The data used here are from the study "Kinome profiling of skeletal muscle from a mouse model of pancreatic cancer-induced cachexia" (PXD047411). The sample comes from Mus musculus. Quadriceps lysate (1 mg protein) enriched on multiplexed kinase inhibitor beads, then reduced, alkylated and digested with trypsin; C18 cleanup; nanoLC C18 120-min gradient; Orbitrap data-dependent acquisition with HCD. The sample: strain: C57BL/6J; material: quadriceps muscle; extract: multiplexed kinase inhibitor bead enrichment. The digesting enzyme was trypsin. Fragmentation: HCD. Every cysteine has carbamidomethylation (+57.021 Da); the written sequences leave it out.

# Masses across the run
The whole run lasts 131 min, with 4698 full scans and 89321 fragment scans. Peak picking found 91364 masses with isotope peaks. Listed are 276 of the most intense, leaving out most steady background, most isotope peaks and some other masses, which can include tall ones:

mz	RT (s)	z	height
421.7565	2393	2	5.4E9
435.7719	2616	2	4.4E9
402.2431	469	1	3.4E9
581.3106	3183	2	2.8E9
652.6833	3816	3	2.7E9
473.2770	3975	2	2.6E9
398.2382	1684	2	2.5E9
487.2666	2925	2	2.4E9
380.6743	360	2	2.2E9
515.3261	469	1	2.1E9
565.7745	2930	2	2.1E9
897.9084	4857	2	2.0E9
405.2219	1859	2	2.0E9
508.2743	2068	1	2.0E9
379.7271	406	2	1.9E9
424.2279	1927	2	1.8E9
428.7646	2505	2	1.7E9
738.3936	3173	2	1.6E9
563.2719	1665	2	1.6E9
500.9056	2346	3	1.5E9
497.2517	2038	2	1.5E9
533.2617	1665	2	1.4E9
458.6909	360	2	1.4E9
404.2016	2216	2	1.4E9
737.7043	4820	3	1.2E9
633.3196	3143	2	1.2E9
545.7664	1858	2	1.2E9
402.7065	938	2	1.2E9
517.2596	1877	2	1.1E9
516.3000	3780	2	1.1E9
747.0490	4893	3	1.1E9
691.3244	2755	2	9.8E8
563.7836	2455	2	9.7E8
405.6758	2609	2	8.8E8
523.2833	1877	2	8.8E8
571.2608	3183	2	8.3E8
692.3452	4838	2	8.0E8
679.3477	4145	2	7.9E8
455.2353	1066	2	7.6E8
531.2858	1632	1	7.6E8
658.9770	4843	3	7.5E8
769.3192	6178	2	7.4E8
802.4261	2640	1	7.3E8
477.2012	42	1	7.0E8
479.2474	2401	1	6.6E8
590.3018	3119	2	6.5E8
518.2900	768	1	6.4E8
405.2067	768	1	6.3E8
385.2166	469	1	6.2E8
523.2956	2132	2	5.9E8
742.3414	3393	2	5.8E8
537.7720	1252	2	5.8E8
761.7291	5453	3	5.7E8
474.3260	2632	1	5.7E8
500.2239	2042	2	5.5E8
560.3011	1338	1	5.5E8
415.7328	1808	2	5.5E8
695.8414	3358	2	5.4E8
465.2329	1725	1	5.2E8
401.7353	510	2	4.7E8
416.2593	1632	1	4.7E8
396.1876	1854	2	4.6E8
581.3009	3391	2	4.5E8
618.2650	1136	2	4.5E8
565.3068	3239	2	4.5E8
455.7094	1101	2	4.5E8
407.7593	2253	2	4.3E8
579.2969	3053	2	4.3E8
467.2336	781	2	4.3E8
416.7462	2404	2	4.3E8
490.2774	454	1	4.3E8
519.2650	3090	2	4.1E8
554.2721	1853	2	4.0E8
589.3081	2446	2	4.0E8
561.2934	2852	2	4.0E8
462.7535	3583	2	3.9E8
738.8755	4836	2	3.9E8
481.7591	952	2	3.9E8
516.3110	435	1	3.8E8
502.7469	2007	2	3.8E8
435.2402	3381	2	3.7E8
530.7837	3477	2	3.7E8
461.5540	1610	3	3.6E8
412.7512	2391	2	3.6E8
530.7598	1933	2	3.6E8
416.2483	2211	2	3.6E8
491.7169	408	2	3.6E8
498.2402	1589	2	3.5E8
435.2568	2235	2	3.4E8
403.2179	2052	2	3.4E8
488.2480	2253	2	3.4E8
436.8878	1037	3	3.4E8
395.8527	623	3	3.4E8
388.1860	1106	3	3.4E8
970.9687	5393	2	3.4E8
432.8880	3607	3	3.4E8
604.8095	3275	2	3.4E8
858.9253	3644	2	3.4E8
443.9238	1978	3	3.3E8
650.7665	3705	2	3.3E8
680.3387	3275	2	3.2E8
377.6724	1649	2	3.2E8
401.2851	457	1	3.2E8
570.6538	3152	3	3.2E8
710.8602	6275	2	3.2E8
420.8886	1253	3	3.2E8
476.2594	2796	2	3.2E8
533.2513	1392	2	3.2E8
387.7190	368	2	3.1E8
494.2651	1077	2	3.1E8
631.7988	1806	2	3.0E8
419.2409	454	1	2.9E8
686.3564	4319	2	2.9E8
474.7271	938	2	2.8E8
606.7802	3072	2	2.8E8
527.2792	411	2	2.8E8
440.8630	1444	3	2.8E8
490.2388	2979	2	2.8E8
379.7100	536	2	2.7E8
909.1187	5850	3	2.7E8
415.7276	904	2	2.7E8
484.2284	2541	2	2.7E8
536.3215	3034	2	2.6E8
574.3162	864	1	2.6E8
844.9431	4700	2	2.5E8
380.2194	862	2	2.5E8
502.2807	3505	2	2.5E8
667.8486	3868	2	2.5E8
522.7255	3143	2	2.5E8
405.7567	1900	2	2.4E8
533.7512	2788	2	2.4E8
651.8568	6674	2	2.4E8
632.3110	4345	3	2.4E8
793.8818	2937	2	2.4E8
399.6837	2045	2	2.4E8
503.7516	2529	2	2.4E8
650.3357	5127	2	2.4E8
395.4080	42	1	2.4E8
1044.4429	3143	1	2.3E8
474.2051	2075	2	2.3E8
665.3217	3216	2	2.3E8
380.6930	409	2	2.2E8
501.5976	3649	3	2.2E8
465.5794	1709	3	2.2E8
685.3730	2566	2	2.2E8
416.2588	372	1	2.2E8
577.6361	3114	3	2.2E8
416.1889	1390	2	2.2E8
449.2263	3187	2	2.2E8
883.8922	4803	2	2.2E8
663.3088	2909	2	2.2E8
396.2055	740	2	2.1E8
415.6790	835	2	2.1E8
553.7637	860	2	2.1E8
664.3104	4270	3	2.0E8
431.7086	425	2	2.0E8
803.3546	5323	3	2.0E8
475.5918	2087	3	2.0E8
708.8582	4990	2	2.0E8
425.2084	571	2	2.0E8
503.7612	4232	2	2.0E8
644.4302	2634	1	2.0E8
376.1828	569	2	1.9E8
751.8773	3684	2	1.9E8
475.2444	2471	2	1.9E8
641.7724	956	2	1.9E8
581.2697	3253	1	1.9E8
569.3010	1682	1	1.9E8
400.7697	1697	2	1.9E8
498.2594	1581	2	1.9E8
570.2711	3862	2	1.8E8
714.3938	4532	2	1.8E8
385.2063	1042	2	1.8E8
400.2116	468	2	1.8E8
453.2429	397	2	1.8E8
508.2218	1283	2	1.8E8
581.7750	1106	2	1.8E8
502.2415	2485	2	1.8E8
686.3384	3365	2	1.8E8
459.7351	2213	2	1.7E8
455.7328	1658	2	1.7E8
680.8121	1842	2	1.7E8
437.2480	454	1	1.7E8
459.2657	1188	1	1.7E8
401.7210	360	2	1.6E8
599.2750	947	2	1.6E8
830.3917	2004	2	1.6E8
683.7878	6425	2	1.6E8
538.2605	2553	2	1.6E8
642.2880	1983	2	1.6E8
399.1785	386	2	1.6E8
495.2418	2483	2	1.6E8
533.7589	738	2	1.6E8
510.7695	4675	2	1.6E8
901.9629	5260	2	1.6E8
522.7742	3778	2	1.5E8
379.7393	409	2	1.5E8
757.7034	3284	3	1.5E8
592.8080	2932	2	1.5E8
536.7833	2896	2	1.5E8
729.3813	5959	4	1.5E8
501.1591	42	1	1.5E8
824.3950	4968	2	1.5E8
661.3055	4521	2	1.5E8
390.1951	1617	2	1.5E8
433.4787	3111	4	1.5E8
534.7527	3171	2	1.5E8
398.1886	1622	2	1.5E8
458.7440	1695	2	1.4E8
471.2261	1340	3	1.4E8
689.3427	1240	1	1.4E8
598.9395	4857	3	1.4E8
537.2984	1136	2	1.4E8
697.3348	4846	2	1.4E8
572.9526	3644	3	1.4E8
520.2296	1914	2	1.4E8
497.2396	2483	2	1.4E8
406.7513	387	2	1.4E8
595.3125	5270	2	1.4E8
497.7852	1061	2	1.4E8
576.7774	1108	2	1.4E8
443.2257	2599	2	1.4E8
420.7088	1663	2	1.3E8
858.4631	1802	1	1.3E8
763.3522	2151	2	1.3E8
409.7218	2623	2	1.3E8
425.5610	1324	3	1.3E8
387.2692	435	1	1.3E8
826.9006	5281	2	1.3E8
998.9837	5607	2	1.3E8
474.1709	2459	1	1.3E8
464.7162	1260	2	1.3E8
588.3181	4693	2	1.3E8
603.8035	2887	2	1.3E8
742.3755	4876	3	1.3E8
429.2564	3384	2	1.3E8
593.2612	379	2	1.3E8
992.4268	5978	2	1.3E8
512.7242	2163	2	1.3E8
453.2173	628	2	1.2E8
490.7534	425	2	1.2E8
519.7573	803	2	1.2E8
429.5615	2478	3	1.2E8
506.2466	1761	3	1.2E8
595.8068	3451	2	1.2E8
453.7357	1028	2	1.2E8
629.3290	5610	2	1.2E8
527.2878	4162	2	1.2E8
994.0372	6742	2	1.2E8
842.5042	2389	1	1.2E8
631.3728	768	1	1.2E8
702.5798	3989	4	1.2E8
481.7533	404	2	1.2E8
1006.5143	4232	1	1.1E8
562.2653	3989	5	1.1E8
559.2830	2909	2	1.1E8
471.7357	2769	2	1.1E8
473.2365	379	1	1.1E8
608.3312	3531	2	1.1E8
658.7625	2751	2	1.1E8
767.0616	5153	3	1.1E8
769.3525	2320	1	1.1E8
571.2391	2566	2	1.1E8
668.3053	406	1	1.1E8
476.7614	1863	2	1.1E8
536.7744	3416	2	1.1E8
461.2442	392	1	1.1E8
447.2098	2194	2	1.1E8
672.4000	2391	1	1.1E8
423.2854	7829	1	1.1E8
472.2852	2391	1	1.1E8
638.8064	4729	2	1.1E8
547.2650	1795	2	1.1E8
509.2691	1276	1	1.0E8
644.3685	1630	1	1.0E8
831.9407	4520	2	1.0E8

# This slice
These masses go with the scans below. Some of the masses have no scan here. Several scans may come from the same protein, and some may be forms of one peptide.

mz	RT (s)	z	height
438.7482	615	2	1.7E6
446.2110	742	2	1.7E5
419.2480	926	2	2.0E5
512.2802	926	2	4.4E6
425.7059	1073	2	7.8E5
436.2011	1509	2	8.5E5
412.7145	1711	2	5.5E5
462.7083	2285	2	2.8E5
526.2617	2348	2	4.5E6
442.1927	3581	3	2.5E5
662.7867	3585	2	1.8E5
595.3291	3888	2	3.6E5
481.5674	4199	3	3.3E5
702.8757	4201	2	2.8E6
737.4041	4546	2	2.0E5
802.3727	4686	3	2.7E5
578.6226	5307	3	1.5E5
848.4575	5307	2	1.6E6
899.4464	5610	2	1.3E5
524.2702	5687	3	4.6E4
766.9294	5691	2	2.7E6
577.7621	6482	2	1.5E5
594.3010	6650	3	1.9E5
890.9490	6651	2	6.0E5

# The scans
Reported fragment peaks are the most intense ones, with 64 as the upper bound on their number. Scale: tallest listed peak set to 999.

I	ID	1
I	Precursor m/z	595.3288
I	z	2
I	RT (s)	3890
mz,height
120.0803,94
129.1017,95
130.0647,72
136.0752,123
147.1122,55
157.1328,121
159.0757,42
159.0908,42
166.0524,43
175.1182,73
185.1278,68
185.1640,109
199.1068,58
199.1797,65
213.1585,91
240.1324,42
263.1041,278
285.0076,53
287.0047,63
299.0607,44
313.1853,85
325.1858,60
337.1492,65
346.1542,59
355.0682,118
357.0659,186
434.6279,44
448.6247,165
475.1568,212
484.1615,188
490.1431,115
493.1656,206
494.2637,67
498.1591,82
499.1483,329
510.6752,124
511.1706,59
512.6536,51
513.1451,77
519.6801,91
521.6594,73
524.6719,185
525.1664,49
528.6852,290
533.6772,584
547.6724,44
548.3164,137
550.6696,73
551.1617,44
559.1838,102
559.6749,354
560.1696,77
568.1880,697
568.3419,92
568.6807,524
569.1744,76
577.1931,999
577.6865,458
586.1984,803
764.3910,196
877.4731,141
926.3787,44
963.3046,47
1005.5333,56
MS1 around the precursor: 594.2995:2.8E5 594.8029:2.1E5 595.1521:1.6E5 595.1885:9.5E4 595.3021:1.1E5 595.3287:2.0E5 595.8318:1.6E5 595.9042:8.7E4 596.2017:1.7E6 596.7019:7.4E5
Possible sequences:
1) ALQISEPLYR (moderate, 75%)
2) other (very weak, 25%)
Assigned peaks:
mz,ion
136.08,imm. Y
157.13,a2
175.12,y1
185.13,b2
313.19,b3
494.26,y8-H2O(2+)
548.32,y4
764.39,y6
877.47,y7
1005.53,y8

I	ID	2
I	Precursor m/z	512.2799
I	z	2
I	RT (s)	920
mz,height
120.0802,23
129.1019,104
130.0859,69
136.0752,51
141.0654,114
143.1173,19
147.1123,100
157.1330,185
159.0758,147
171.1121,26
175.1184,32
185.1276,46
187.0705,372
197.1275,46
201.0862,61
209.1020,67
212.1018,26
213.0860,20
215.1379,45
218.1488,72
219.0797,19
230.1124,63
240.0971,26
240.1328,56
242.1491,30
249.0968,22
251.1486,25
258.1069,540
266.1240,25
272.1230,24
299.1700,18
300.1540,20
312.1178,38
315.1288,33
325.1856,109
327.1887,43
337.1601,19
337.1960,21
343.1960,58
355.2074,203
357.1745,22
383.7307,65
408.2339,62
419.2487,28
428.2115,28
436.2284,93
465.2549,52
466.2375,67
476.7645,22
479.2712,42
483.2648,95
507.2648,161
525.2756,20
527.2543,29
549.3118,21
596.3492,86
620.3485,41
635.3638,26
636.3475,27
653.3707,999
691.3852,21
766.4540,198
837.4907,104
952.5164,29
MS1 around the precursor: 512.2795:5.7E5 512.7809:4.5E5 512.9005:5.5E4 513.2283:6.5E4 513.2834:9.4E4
Possible sequences:
1) ADAIGIQHAK (very strong, 99%)
Assigned peaks:
mz,ion
129.10,y1-H2O
130.09,y1-NH3
143.12,internal IG-CO
147.11,y1
157.13,internal AI-CO
159.08,a2
171.11,internal IG
185.13,internal AI
187.07,b2
209.10,internal HA
218.15,y2
230.11,a3
240.10,b3-H2O
242.15,internal IQ
258.11,b3
266.12,internal QH
299.17,internal GIQ
300.15,internal DAI
327.19,y6(2+)
337.16,internal QHA
337.20,y3-H2O
355.21,y3
357.17,internal DAIG
383.73,y7(2+)
419.25,y8(2+)
428.21,b5
436.23,internal GIQH
465.25,y4-H2O
466.24,y4-NH3
476.76,y9(2+)
483.26,y4
596.35,y5
636.35,y6-NH3
653.37,y6
766.45,y7
837.49,y8
952.52,y9

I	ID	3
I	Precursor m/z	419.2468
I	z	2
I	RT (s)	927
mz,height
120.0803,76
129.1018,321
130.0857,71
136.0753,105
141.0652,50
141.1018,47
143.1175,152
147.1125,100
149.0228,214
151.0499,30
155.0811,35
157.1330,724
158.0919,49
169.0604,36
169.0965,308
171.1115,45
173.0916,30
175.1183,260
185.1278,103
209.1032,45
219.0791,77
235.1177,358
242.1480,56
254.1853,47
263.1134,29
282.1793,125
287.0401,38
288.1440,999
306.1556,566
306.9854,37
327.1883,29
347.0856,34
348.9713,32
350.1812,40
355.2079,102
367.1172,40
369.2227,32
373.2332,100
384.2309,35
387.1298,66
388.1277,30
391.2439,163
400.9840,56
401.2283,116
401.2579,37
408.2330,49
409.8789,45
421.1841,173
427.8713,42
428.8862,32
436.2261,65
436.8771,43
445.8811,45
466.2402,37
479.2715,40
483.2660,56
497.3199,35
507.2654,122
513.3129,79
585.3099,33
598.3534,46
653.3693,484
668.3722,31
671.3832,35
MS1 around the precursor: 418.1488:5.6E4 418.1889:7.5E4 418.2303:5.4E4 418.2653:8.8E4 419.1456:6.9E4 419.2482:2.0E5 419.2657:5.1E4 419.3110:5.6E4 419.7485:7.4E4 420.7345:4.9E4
Against scan 2, the neutral mass is about 186.07 Da lighter. The two peak together, so the shorter may have broken off the longer in the ion source. Shared peaks include scan 2's y1, y3, y4, y6 and y6(2+). Shifted by that mass: scan 2's b5 to 242.15 (b3 here).
Possible sequences:
1) AIGIQHAK (strong, 95%)
Assigned peaks:
mz,ion
129.10,y1-H2O
130.09,y1-NH3
147.11,y1
157.13,a2
185.13,b2
242.15,b3
327.19,y6(2+)
355.21,y3
436.23,internal GIQH
466.24,y4-NH3
483.27,y4
653.37,y6

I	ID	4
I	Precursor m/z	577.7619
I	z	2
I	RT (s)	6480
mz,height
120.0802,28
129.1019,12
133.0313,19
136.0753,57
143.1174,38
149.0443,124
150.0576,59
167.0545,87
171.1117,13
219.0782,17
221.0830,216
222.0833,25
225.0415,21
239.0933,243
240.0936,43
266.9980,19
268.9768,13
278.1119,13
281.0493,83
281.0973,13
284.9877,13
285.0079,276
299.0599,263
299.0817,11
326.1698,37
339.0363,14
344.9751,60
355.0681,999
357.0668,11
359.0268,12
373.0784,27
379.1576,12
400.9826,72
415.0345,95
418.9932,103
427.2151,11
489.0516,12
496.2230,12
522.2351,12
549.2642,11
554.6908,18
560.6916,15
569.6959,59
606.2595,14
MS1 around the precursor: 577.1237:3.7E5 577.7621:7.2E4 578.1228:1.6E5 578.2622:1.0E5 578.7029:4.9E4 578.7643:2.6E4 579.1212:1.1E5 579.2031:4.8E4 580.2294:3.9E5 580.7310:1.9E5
Possible sequences:
1) GIYNTPLDMM (moderate, 70%)
2) other (very weak, 30%)
Assigned peaks:
mz,ion
136.08,imm. Y
143.12,a2
150.06,y1
171.11,b2
281.10,y2
549.26,b5
606.26,y5

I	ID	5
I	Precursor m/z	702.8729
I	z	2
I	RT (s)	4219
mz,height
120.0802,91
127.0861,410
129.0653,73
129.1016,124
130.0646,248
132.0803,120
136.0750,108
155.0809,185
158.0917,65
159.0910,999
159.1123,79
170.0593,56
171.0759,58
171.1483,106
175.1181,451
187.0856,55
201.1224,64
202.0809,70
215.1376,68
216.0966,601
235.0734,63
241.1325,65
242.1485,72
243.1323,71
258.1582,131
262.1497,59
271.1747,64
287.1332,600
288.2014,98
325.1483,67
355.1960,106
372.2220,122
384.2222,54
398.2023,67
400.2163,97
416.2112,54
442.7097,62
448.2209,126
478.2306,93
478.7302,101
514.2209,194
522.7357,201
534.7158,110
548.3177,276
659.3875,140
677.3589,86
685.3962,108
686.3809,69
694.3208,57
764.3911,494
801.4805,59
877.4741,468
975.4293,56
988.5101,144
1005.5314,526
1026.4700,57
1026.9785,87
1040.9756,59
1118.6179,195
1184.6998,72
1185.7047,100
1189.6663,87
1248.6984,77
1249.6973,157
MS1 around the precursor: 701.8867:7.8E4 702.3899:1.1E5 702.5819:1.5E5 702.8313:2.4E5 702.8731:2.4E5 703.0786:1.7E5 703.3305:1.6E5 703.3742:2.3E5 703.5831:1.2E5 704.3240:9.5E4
Possible sequences:
1) TNALQISEPLYR (very strong, 98%)
Assigned peaks:
mz,ion
136.08,imm. Y
158.09,y1-NH3
175.12,y1
201.12,internal IS
216.10,b2
242.15,internal LQ
287.13,b3
372.22,a4
400.22,b4
548.32,y4
677.36,y5
764.39,y6
877.47,y7
988.51,y8-NH3
1005.53,y8
1118.62,y9

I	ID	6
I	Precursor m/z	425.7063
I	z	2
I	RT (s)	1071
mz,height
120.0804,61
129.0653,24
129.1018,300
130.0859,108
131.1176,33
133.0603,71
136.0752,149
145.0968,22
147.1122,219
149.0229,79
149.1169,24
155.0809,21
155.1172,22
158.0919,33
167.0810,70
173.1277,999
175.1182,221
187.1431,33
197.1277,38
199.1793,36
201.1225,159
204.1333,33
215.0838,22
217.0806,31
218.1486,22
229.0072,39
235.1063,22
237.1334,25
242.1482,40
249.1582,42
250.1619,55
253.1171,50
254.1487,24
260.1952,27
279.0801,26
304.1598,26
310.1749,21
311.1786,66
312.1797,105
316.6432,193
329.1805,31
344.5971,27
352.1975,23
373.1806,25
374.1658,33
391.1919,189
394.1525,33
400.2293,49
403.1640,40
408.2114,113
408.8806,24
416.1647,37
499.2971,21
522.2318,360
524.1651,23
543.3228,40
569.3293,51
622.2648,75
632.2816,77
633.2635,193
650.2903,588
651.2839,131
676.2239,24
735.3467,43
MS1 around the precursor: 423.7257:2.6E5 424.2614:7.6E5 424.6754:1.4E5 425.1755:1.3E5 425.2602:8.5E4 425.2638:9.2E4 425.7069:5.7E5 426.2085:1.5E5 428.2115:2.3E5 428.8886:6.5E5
Possible sequences:
1) SLQMSER (very strong, 99%)
Assigned peaks:
mz,ion
158.09,y1-NH3
173.13,a2
175.12,y1
201.12,b2
217.08,internal SE
242.15,internal LQ
304.16,y2
316.64,y5-H2O(2+)
329.18,b3
373.18,y3-H2O
374.17,y3-NH3
391.19,y3
522.23,y4
632.28,y5-H2O
633.26,y5-NH3
650.29,y5

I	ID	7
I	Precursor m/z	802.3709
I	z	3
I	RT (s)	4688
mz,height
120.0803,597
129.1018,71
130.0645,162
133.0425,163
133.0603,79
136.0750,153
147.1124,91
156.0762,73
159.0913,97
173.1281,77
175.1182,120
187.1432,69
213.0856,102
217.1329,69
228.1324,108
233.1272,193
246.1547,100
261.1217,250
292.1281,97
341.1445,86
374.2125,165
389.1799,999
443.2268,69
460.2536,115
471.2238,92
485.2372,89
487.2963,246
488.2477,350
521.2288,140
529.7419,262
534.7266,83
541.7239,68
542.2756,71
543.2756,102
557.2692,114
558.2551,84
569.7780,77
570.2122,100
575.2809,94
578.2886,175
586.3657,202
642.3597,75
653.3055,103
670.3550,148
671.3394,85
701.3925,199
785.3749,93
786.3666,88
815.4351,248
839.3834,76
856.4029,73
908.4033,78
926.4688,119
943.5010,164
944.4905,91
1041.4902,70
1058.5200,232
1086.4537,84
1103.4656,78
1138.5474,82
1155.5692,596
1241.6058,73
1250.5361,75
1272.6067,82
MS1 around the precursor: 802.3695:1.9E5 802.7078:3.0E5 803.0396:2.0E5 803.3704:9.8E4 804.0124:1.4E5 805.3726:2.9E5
Possible sequences:
1) QYLHQWSCFPDQNDVIQAR (very strong, 99%)
Assigned peaks:
mz,ion
120.08,imm. F
133.04,imm. C(cam)
136.08,imm. Y
159.09,imm. W
175.12,y1
213.09,internal PD
246.15,y2
292.13,b2
341.14,internal PDQ
374.21,y3
487.30,y4
542.28,b4
569.78,y10-NH3(2+)
570.21,internal PDQND
578.29,y10(2+)
586.37,y5
653.31,b5-NH3
701.39,y6
815.44,y7
839.38,b6-NH3
856.40,b6
926.47,y8-NH3
943.50,y8
1041.49,y9-NH3
1058.52,y9
1086.45,b8-NH3
1103.47,b8
1138.55,y10-NH3
1155.57,y10
1250.54,b9

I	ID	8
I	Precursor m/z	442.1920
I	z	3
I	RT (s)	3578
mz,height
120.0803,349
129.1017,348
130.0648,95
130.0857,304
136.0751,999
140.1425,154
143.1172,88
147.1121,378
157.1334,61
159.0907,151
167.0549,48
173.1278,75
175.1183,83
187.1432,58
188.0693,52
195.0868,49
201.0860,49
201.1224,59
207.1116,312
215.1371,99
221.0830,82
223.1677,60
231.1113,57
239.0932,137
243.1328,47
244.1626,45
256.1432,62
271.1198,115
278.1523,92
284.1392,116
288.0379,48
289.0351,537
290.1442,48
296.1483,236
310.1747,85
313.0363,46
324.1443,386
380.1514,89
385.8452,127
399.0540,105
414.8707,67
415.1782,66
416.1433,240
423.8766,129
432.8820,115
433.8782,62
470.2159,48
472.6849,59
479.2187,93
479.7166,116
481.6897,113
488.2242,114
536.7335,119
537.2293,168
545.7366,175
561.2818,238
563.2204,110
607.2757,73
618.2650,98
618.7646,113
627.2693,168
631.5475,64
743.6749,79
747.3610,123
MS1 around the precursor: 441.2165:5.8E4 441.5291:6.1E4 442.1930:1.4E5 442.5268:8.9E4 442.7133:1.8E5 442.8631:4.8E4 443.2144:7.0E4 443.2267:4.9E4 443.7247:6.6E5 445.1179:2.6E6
Possible sequences:
1) AYDLQSDAIYK with a calcium ion in place of two protons (+37.947 Da) (unlocalised) (strong, 90%)
Assigned peaks:
mz,ion
129.10,y1-H2O
130.09,y1-NH3
136.08,imm. Y
147.11,y1
207.11,a2
310.17,y2
479.22,y8-H2O(2+)
488.22,y8(2+)
536.73,y9-H2O(2+)
537.23,y9-NH3(2+)
545.74,y9(2+)
618.27,y10-H2O(2+)
618.76,y10-H2O(2+) 13C
627.27,y10(2+)

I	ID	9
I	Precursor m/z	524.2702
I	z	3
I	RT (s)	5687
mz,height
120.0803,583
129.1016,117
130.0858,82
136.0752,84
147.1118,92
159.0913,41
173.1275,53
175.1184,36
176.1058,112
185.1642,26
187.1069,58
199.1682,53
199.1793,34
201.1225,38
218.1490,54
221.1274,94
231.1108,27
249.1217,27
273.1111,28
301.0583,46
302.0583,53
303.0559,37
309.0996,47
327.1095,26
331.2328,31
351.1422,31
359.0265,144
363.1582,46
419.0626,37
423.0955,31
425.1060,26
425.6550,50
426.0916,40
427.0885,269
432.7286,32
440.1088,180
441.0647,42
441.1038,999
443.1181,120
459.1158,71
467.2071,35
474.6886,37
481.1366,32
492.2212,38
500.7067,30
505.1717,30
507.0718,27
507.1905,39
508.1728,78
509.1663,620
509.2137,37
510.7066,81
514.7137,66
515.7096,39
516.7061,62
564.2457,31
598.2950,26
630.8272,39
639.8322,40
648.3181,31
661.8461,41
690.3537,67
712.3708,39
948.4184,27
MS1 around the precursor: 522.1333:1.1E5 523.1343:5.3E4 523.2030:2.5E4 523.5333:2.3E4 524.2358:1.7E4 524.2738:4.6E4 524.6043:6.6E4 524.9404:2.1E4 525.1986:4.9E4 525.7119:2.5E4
Possible sequences:
1) FTSIVDTPEVILAK, carrying a calcium ion in place of two protons (+37.947 Da) at an undetermined site (weak, 40%)
2) other (weak, 60%)
Assigned peaks:
mz,ion
120.08,imm. F
129.10,y1-H2O
130.09,y1-NH3
147.11,y1
201.12,y2-NH3
218.15,y2
221.13,a2
231.11,b2-H2O
249.12,b2
331.23,y3
661.85,y12(2+)
712.37,y13(2+)

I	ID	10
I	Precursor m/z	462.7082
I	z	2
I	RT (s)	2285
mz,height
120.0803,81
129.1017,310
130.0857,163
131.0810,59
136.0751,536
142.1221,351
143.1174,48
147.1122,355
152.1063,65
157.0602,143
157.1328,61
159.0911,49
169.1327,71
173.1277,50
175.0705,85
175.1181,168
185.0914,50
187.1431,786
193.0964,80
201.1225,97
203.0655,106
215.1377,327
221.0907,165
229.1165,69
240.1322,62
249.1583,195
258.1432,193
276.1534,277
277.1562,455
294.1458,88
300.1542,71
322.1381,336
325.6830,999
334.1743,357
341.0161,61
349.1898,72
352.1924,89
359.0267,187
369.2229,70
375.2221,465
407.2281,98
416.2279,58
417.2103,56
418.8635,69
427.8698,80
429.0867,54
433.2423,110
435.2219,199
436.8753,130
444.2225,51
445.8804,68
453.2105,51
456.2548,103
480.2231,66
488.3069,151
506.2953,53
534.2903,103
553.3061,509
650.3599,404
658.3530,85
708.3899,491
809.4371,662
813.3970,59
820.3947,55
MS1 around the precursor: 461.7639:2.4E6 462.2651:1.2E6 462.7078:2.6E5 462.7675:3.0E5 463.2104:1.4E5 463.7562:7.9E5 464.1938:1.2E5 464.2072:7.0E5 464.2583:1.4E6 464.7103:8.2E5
Possible sequences:
1) SDLEWM[Oxidation]K (very weak, 35%)
2) other (moderate, 65%)
Assigned peaks:
mz,ion
129.10,y1-H2O
130.09,y1-NH3
147.11,y1
159.09,imm. W
175.07,a2
203.07,b2
294.15,y2
416.23,y3-CH4SO
480.22,y3
658.35,y5-CH4SO

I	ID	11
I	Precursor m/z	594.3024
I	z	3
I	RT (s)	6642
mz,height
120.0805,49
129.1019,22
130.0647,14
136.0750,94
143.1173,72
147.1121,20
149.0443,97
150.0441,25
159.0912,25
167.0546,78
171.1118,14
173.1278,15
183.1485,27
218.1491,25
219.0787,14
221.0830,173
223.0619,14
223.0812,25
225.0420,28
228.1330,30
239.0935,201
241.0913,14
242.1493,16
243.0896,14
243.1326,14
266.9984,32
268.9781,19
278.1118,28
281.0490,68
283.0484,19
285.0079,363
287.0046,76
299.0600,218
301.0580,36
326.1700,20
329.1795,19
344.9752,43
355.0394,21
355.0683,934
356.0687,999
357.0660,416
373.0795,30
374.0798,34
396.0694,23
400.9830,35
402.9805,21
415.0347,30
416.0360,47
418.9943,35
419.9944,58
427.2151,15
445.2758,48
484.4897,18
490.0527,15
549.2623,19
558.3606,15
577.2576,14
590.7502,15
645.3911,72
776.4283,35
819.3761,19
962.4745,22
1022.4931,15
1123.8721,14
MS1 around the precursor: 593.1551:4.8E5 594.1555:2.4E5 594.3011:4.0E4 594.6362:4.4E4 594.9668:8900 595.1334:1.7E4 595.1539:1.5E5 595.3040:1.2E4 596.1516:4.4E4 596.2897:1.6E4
Possible sequences:
1) GIYNTPLDMMSIVQAK (strong, 90%)
Assigned peaks:
mz,ion
129.10,y1-H2O
136.08,imm. Y
143.12,a2
147.11,y1
171.11,b2
218.15,y2
329.18,y3-NH3
445.28,y4
549.26,b5
558.36,y5
645.39,y6
776.43,y7
1022.49,y9

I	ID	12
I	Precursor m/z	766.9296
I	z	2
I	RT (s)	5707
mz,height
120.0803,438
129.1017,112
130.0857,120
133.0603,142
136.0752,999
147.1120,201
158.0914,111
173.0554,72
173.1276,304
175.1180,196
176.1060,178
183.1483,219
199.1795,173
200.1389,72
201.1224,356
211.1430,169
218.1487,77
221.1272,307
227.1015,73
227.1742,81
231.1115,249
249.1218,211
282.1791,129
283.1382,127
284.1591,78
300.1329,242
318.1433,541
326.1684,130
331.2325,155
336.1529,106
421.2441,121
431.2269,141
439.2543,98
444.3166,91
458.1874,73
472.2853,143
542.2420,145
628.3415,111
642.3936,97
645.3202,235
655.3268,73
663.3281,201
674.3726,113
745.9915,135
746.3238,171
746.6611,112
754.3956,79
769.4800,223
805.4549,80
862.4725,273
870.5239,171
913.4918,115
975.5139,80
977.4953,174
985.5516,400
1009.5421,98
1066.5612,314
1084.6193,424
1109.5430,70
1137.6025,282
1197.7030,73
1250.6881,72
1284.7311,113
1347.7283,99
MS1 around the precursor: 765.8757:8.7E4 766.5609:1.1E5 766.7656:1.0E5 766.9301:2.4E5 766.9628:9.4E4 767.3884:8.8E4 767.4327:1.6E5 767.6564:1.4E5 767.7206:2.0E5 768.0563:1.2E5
Possible sequences:
1) FTSIVDTPEVILAK (very strong, 99%)
Assigned peaks:
mz,ion
120.08,imm. F
129.10,y1-H2O
130.09,y1-NH3
147.11,y1
199.18,internal IL-CO
200.14,y2-H2O
201.12,y2-NH3
218.15,y2
221.13,a2
227.10,internal PE
227.17,internal IL
231.11,b2-H2O
249.12,b2
318.14,b3-H2O
326.17,internal PEV
331.23,y3
336.15,b3
431.23,b4-H2O
439.25,internal PEVI
444.32,y4
645.32,b6-H2O
663.33,b6
769.48,y7
870.52,y8
985.55,y9
1084.62,y10
1197.70,y11
1284.73,y12

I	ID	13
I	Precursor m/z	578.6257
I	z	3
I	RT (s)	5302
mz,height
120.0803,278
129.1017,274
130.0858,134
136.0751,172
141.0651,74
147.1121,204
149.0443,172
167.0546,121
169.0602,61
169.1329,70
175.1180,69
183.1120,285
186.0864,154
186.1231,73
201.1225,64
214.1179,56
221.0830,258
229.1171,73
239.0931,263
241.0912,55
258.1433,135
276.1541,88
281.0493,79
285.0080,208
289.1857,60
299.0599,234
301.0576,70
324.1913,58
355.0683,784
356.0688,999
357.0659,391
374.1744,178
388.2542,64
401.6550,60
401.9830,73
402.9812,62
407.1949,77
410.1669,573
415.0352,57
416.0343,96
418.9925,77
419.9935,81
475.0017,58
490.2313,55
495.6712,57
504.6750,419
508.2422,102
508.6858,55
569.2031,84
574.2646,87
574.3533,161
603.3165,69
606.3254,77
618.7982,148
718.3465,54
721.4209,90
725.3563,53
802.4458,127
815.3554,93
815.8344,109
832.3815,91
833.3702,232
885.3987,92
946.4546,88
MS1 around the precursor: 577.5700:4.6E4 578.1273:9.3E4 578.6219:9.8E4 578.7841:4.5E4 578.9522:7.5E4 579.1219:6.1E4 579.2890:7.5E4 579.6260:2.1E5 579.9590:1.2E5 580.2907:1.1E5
Possible sequences:
1) ANVNVPADIPVMLQSK with a potassium ion in place of a proton (+37.956 Da) (unlocalised) (weak, 40%)
2) other (weak, 60%)
Assigned peaks:
mz,ion
129.10,y1-H2O
130.09,y1-NH3
147.11,y1
169.06,b2-NH3
186.09,b2
606.33,y5
618.80,y11(2+)
725.36,y13(2+)
802.45,y7

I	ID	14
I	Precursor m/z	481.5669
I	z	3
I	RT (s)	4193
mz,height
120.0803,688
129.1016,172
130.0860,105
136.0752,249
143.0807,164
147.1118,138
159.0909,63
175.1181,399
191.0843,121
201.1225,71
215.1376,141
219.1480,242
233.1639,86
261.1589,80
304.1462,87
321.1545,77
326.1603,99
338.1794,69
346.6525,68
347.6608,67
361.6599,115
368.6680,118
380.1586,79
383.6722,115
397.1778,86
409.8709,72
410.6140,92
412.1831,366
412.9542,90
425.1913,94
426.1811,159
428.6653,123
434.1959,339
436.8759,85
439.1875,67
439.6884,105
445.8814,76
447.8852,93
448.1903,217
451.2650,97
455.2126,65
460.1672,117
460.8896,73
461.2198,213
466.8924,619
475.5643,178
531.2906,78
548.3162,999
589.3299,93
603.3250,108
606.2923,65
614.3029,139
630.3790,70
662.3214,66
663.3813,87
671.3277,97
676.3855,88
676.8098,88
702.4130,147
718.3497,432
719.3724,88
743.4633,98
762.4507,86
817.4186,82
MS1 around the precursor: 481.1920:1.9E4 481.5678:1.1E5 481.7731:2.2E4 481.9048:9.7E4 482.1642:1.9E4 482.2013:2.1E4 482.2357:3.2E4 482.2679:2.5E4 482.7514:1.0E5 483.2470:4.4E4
Possible sequences:
1) TNALQISEPLYR + a calcium ion in place of two protons (+37.947 Da) (site open) (strong, 90%)
Assigned peaks:
mz,ion
136.08,imm. Y
175.12,y1
321.15,y2-NH3
338.18,y2
409.87,y10(3+)
447.89,y11(3+)
451.27,y3
475.56,precursor-H2O(3+)
531.29,y4-NH3
548.32,y4
614.30,y10(2+)
662.32,y11-H2O(2+)
671.33,y11(2+)

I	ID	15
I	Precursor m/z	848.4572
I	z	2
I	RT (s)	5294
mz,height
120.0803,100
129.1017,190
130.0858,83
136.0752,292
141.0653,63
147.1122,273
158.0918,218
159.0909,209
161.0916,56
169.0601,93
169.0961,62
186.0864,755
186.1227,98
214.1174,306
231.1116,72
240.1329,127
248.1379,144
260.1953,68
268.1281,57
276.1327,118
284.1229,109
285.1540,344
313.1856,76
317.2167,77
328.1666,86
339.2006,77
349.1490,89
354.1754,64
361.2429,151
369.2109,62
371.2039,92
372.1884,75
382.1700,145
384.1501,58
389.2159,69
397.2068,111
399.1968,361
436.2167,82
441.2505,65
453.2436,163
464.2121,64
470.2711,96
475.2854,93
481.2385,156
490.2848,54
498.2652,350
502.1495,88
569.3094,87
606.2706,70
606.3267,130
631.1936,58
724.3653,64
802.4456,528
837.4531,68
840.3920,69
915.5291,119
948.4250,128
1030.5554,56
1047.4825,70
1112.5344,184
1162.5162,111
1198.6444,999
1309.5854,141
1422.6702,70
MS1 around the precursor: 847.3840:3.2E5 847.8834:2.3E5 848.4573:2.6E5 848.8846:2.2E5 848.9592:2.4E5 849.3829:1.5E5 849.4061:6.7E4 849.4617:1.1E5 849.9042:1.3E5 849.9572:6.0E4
Possible sequences:
1) ANVNVPADIPVMLQSK (very strong, 99%)
Assigned peaks:
mz,ion
129.10,y1-H2O
130.09,y1-NH3
147.11,y1
158.09,a2
169.06,b2-NH3
169.10,internal PA
186.09,b2
186.12,internal NV-CO
214.12,internal NV
268.13,b3-NH3
284.12,internal PAD
285.15,b3
313.19,internal VNV
328.17,internal PVM
371.20,a4
382.17,b4-NH3
397.21,internal PADI
399.20,b4
441.25,internal IPVM
470.27,a5
475.29,y4
481.24,b5-NH3
498.27,b5
569.31,internal PVMLQ
606.33,y5
802.45,y7
915.53,y8
1030.56,y9
1198.64,y11

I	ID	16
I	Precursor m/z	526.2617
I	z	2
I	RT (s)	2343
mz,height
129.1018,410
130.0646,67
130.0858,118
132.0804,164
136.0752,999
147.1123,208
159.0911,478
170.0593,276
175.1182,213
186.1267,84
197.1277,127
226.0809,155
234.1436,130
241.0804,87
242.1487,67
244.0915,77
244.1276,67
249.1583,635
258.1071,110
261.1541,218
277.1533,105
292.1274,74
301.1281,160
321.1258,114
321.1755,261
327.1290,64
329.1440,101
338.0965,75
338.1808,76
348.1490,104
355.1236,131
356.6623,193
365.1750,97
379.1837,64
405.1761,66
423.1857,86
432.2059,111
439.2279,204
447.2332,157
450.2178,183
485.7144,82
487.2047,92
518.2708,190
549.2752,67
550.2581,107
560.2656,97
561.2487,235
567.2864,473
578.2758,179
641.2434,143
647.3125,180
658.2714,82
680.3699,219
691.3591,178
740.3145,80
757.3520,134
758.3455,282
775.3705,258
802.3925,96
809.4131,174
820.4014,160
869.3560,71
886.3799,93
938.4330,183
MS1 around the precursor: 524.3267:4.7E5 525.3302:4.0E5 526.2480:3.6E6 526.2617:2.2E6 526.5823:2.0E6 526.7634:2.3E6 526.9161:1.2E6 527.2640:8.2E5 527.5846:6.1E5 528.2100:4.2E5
Possible sequences:
1) LYQEAWNK (very strong, 99%)
Assigned peaks:
mz,ion
129.10,y1-H2O
130.09,y1-NH3
136.08,imm. Y
147.11,y1
159.09,imm. W
244.13,y2-NH3
249.16,a2
261.15,y2
277.15,b2
329.14,internal QEA
379.18,y6-H2O(2+)
447.23,y3
518.27,y4
647.31,y5
758.35,y6-NH3
775.37,y6
938.43,y7
Looks chimeric with: WYHNGVELQESSK/3 at m/z 526.25, with y2 234.14, y3 321.18, y4 450.22, b3 487.20, y5 578.28, b5 658.27, y6 691.36, y7 820.40, b7 886.38

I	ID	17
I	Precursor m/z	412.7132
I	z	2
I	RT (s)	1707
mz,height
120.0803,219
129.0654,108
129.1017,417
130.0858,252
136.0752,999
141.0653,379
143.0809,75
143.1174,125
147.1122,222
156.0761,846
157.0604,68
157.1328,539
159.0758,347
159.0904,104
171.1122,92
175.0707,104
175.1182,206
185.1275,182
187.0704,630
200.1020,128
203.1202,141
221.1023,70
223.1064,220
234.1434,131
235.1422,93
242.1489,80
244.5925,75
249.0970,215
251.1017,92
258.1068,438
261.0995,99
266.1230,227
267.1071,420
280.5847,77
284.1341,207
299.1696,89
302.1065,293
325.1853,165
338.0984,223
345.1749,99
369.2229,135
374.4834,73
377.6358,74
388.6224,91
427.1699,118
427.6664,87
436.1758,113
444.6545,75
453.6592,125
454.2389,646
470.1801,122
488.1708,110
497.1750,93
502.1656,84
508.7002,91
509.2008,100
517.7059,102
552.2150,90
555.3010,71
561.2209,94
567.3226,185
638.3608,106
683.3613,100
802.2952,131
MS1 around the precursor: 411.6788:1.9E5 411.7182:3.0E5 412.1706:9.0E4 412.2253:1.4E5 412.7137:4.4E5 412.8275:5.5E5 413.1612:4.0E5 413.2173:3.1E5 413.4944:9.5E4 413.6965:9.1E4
Compared with scan 2, this peptide measures about 199.13 Da lighter. Shared peaks include scan 2's b2 and b3. Shifted by that mass: scan 2's y3 to 156.08 (y1 here), y4 to 284.13 (y2 here), y6 to 454.24 (y4 here), y7 to 567.32 (y5 here), y8 to 638.36 (y6 here).
Possible sequences:
1) ADAIGIQH (very strong, 99%)
Assigned peaks:
mz,ion
156.08,y1
159.08,a2
187.07,b2
242.15,internal AIG
258.11,b3
266.12,y2-H2O
267.11,y2-NH3
284.13,y2
299.17,internal GIQ
454.24,y4
567.32,y5
638.36,y6

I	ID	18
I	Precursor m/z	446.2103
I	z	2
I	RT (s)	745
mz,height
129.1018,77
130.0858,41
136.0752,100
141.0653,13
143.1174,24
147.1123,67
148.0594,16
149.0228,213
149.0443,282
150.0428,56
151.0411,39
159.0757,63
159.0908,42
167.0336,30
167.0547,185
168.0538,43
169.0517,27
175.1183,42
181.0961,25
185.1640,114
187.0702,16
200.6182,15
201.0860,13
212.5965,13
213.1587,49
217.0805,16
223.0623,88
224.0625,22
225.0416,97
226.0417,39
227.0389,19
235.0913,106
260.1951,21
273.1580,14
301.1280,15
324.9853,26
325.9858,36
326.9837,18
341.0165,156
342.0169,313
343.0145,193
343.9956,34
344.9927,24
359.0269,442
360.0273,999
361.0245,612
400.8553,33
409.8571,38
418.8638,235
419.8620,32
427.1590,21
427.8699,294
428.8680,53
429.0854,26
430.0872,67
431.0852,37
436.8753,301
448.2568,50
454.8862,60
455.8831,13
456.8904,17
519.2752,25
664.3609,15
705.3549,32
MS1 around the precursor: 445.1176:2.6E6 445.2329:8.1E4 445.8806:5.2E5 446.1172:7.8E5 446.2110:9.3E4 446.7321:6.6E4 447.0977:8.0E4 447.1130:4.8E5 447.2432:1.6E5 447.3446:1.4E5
Possible sequences:
1) DAWDKEK (strong, 90%)
Assigned peaks:
mz,ion
129.10,y1-H2O
130.09,y1-NH3
147.11,y1
159.08,a2
159.09,imm. W
187.07,b2
519.28,y4
705.35,y5

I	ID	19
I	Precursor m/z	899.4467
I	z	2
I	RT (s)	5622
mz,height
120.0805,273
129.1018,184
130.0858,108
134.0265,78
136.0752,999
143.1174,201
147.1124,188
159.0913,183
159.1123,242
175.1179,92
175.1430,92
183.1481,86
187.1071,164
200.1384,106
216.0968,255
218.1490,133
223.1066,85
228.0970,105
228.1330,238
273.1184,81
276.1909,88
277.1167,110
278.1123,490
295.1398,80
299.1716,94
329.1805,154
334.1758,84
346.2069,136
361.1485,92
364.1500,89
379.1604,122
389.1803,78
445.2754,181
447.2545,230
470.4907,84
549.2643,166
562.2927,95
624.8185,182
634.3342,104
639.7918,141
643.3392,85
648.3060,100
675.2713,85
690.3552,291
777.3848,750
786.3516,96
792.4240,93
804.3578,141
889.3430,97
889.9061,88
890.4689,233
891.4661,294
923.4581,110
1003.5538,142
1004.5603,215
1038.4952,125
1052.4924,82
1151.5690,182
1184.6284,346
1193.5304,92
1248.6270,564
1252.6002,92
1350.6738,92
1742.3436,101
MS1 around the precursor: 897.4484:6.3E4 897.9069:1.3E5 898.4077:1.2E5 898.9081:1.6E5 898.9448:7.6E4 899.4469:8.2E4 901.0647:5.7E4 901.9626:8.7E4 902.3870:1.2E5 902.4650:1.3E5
Possible sequences:
1) GIYNTPLDMM[Oxidation]SIVQAK isolated at M+1 (strong, 95%)
Assigned peaks:
mz,ion
129.10,y1-H2O
130.09,y1-NH3
136.08,imm. Y
143.12,a2
147.11,y1
200.14,y2-H2O
218.15,y2
299.17,internal VQA
329.18,y3-NH3
334.18,b3
346.21,y3
361.15,internal YNT-H2O
379.16,internal YNT
445.28,y4
549.26,b5
624.82,y11(2+)
792.42,y7
923.46,y8
1038.50,y9
1151.57,y10
1184.63,y11-CH4SO
1248.63,y11

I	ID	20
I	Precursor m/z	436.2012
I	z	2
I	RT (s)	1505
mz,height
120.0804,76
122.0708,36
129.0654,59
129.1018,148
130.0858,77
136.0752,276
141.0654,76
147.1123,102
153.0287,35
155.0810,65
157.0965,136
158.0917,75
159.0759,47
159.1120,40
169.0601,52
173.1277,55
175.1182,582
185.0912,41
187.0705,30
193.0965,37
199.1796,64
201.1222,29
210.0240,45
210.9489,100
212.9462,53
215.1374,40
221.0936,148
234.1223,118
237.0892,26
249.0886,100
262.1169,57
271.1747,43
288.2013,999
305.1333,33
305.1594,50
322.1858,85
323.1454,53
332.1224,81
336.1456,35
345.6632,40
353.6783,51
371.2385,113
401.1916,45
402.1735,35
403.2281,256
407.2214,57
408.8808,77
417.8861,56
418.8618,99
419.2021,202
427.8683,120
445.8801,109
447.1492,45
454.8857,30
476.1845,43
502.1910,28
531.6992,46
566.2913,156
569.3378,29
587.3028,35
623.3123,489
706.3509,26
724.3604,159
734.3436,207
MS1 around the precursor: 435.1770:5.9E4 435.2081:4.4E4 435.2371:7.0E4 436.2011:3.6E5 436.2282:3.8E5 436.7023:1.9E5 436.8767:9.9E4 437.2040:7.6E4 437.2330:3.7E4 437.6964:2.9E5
Possible sequences:
1) M[Oxidation]TGYDIR (very strong, 99%)
Assigned peaks:
mz,ion
136.08,imm. Y
141.07,internal TG-H2O
158.09,y1-NH3
159.08,internal TG
175.12,y1
185.09,b2-CH4SO
221.09,a2
249.09,b2
271.17,y2-NH3
288.20,y2
353.68,y6-H2O(2+)
403.23,y3
566.29,y4
623.31,y5
706.35,y6-H2O
724.36,y6

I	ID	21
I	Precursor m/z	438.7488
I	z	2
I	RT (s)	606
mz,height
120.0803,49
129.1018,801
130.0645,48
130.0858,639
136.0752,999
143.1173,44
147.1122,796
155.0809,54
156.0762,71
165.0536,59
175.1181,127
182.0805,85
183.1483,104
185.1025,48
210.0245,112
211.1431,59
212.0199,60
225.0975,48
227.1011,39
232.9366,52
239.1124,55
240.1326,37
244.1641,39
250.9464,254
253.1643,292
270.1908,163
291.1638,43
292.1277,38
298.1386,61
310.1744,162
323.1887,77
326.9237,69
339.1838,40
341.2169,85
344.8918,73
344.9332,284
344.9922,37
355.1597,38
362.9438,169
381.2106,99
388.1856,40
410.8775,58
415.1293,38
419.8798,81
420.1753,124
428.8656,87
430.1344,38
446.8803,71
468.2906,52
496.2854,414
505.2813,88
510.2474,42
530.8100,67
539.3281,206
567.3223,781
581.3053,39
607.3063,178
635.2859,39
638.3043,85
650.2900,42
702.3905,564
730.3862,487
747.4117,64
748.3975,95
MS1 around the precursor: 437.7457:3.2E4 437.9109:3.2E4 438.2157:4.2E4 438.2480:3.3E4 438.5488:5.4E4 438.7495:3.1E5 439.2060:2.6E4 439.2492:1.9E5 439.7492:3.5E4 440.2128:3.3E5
Possible sequences:
1) IRPEAYK (very strong, 99%)
Assigned peaks:
mz,ion
129.10,y1-H2O
130.09,y1-NH3
136.08,imm. Y
147.11,y1
227.10,internal PE
240.13,b4-NH3(2+)
253.16,b2-NH3
270.19,b2
298.14,internal PEA
310.17,y2
381.21,y3
468.29,a4
496.29,b4
539.33,a5
567.32,b5
607.31,y5
702.39,a6
730.39,b6

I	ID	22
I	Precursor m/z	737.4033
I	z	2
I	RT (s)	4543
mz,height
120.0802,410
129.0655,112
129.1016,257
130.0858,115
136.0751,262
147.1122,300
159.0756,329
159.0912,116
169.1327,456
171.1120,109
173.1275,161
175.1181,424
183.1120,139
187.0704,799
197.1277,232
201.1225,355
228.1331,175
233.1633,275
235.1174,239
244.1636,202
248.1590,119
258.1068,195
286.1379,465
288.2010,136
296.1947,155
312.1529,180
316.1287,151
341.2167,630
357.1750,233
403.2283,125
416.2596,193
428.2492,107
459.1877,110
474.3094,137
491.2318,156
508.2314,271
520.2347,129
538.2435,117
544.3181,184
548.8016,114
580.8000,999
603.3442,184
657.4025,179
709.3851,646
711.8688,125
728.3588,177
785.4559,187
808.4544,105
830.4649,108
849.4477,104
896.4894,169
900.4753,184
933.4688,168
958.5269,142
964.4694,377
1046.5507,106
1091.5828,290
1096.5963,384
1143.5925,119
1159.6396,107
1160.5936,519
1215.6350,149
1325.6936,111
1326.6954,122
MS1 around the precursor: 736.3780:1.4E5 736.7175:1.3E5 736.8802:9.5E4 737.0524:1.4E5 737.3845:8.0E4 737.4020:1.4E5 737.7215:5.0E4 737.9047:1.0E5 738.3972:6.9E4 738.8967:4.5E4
Possible sequences:
1) ISIPVDM[Oxidation]VSINAAK (very strong, 99%)
Assigned peaks:
mz,ion
129.10,y1-H2O
130.09,y1-NH3
147.11,y1
173.13,a2
183.11,b2-H2O
201.12,b2
296.19,b3-H2O
312.15,internal PVD
403.23,y4
459.19,internal PVDM[Oxidation]
548.80,y11-CH4SO(2+)
580.80,y11(2+)
603.34,y6
849.45,y8
900.48,y9-CH4SO
964.47,y9
1096.60,y11-CH4SO
1160.59,y11
Looks chimeric with: DAVAGEVVAAPHPWVPPSSPPK/3 at m/z 736.72, with b2 187.07, y2 244.16, b3 286.14, y3 341.22, b4 357.18, y4 428.25, y7 709.39, y8 808.45, y10 1091.58, y12 1325.69

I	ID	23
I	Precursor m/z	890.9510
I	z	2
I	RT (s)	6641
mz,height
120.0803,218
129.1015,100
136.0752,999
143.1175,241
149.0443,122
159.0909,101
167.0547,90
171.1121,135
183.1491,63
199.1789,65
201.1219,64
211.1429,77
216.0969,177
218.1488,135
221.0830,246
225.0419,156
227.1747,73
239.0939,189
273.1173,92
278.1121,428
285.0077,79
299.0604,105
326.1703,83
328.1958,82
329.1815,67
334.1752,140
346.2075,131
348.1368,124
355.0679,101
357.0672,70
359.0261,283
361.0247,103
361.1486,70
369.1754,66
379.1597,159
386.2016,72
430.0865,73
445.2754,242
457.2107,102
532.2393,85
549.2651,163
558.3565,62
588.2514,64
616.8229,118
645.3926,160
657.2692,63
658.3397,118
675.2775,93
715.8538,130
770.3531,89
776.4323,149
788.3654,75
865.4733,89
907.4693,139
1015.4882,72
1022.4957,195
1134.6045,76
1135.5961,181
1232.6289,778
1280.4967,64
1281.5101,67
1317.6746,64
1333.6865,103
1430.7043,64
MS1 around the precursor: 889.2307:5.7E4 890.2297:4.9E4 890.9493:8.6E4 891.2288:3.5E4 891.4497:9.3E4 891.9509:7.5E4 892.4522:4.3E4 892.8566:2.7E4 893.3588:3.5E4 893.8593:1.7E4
Same neutral mass as scan 11, at another charge and at about the same time. Shared peaks include that scan's b2, b5, y2, y4, y5, y6, y7 and y9.
Possible sequences:
1) GIYNTPLDMMSIVQAK (very strong, 99%)
Assigned peaks:
mz,ion
129.10,y1-H2O
136.08,imm. Y
143.12,a2
171.11,b2
183.15,internal PL-CO
201.12,y2-NH3
211.14,internal PL
216.10,internal NT
218.15,y2
278.11,internal YN
326.17,internal PLD
328.20,y3-H2O
329.18,y3-NH3
334.18,b3
346.21,y3
361.15,internal YNT-H2O
379.16,internal YNT
445.28,y4
457.21,internal PLDM
532.24,b5-NH3
549.27,b5
558.36,y5
588.25,internal PLDMM
616.82,y11(2+)
645.39,y6
658.34,y12-H2O(2+)
675.28,internal PLDMMS
715.85,y13-NH3(2+)
776.43,y7
907.47,y8
1022.50,y9
1135.60,y10
1232.63,y11
1333.69,y12
1430.70,y13-NH3

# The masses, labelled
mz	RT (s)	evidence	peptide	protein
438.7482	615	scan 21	IRPEAYK	Neb
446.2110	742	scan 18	DAWDKEK	Neb
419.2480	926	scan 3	AIGIQHAK	Neb
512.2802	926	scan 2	ADAIGIQHAK	Neb
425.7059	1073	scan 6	SLQMSER	Neb
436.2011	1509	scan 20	M[Oxidation]TGYDIR	Neb
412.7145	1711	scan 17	ADAIGIQH	Neb
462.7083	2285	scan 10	SDLEWM[Oxidation]K (only a guess)	Neb, if the peptide is right
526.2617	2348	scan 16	LYQEAWNK	Neb
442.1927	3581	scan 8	AYDLQSDAIYK, carrying a calcium ion in place of two protons (+37.947 Da) at an undetermined site	Neb
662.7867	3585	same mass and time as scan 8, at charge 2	AYDLQSDAIYK with a calcium ion in place of two protons (+37.947 Da); the site is not settled	Neb
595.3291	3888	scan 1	ALQISEPLYR (uncertain)	Neb, if the peptide is right
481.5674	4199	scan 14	TNALQISEPLYR with a calcium ion in place of two protons (+37.947 Da) (unlocalised)	Neb
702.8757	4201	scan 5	TNALQISEPLYR	Neb
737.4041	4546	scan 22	ISIPVDM[Oxidation]VSINAAK	Neb
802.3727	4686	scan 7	QYLHQWSCFPDQNDVIQAR	Neb
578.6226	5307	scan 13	ANVNVPADIPVMLQSK plus a potassium ion in place of a proton (+37.956 Da), site not determined (only a guess)	Neb, if the peptide is right
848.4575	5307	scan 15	ANVNVPADIPVMLQSK	Neb
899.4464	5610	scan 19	GIYNTPLDMM[Oxidation]SIVQAK isolated at M+1	Neb
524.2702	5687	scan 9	FTSIVDTPEVILAK plus a calcium ion in place of two protons (+37.947 Da), site not determined (only a guess)	Neb, if the peptide is right
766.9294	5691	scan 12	FTSIVDTPEVILAK	Neb
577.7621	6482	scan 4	GIYNTPLDMM (uncertain)	Neb, if the peptide is right
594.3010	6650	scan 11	GIYNTPLDMMSIVQAK	Neb
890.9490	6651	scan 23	GIYNTPLDMMSIVQAK	Neb

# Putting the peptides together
- Scans 2, 3, 5, 6, 7, 8, 11, 12, 14, 15, 16, 17, 18, 19, 20, 21, 22 and 23: 15 peptides of Nebulin (Neb, A0A571BF46). These scans cover residues 4168-4182, 4294-4309, 4388-4443, 4463-4479, 4539-4552, 4565-4583 and 4585-4595 of its 7488 residues. Scans 1, 4, 9, 10 and 13 may belong here too.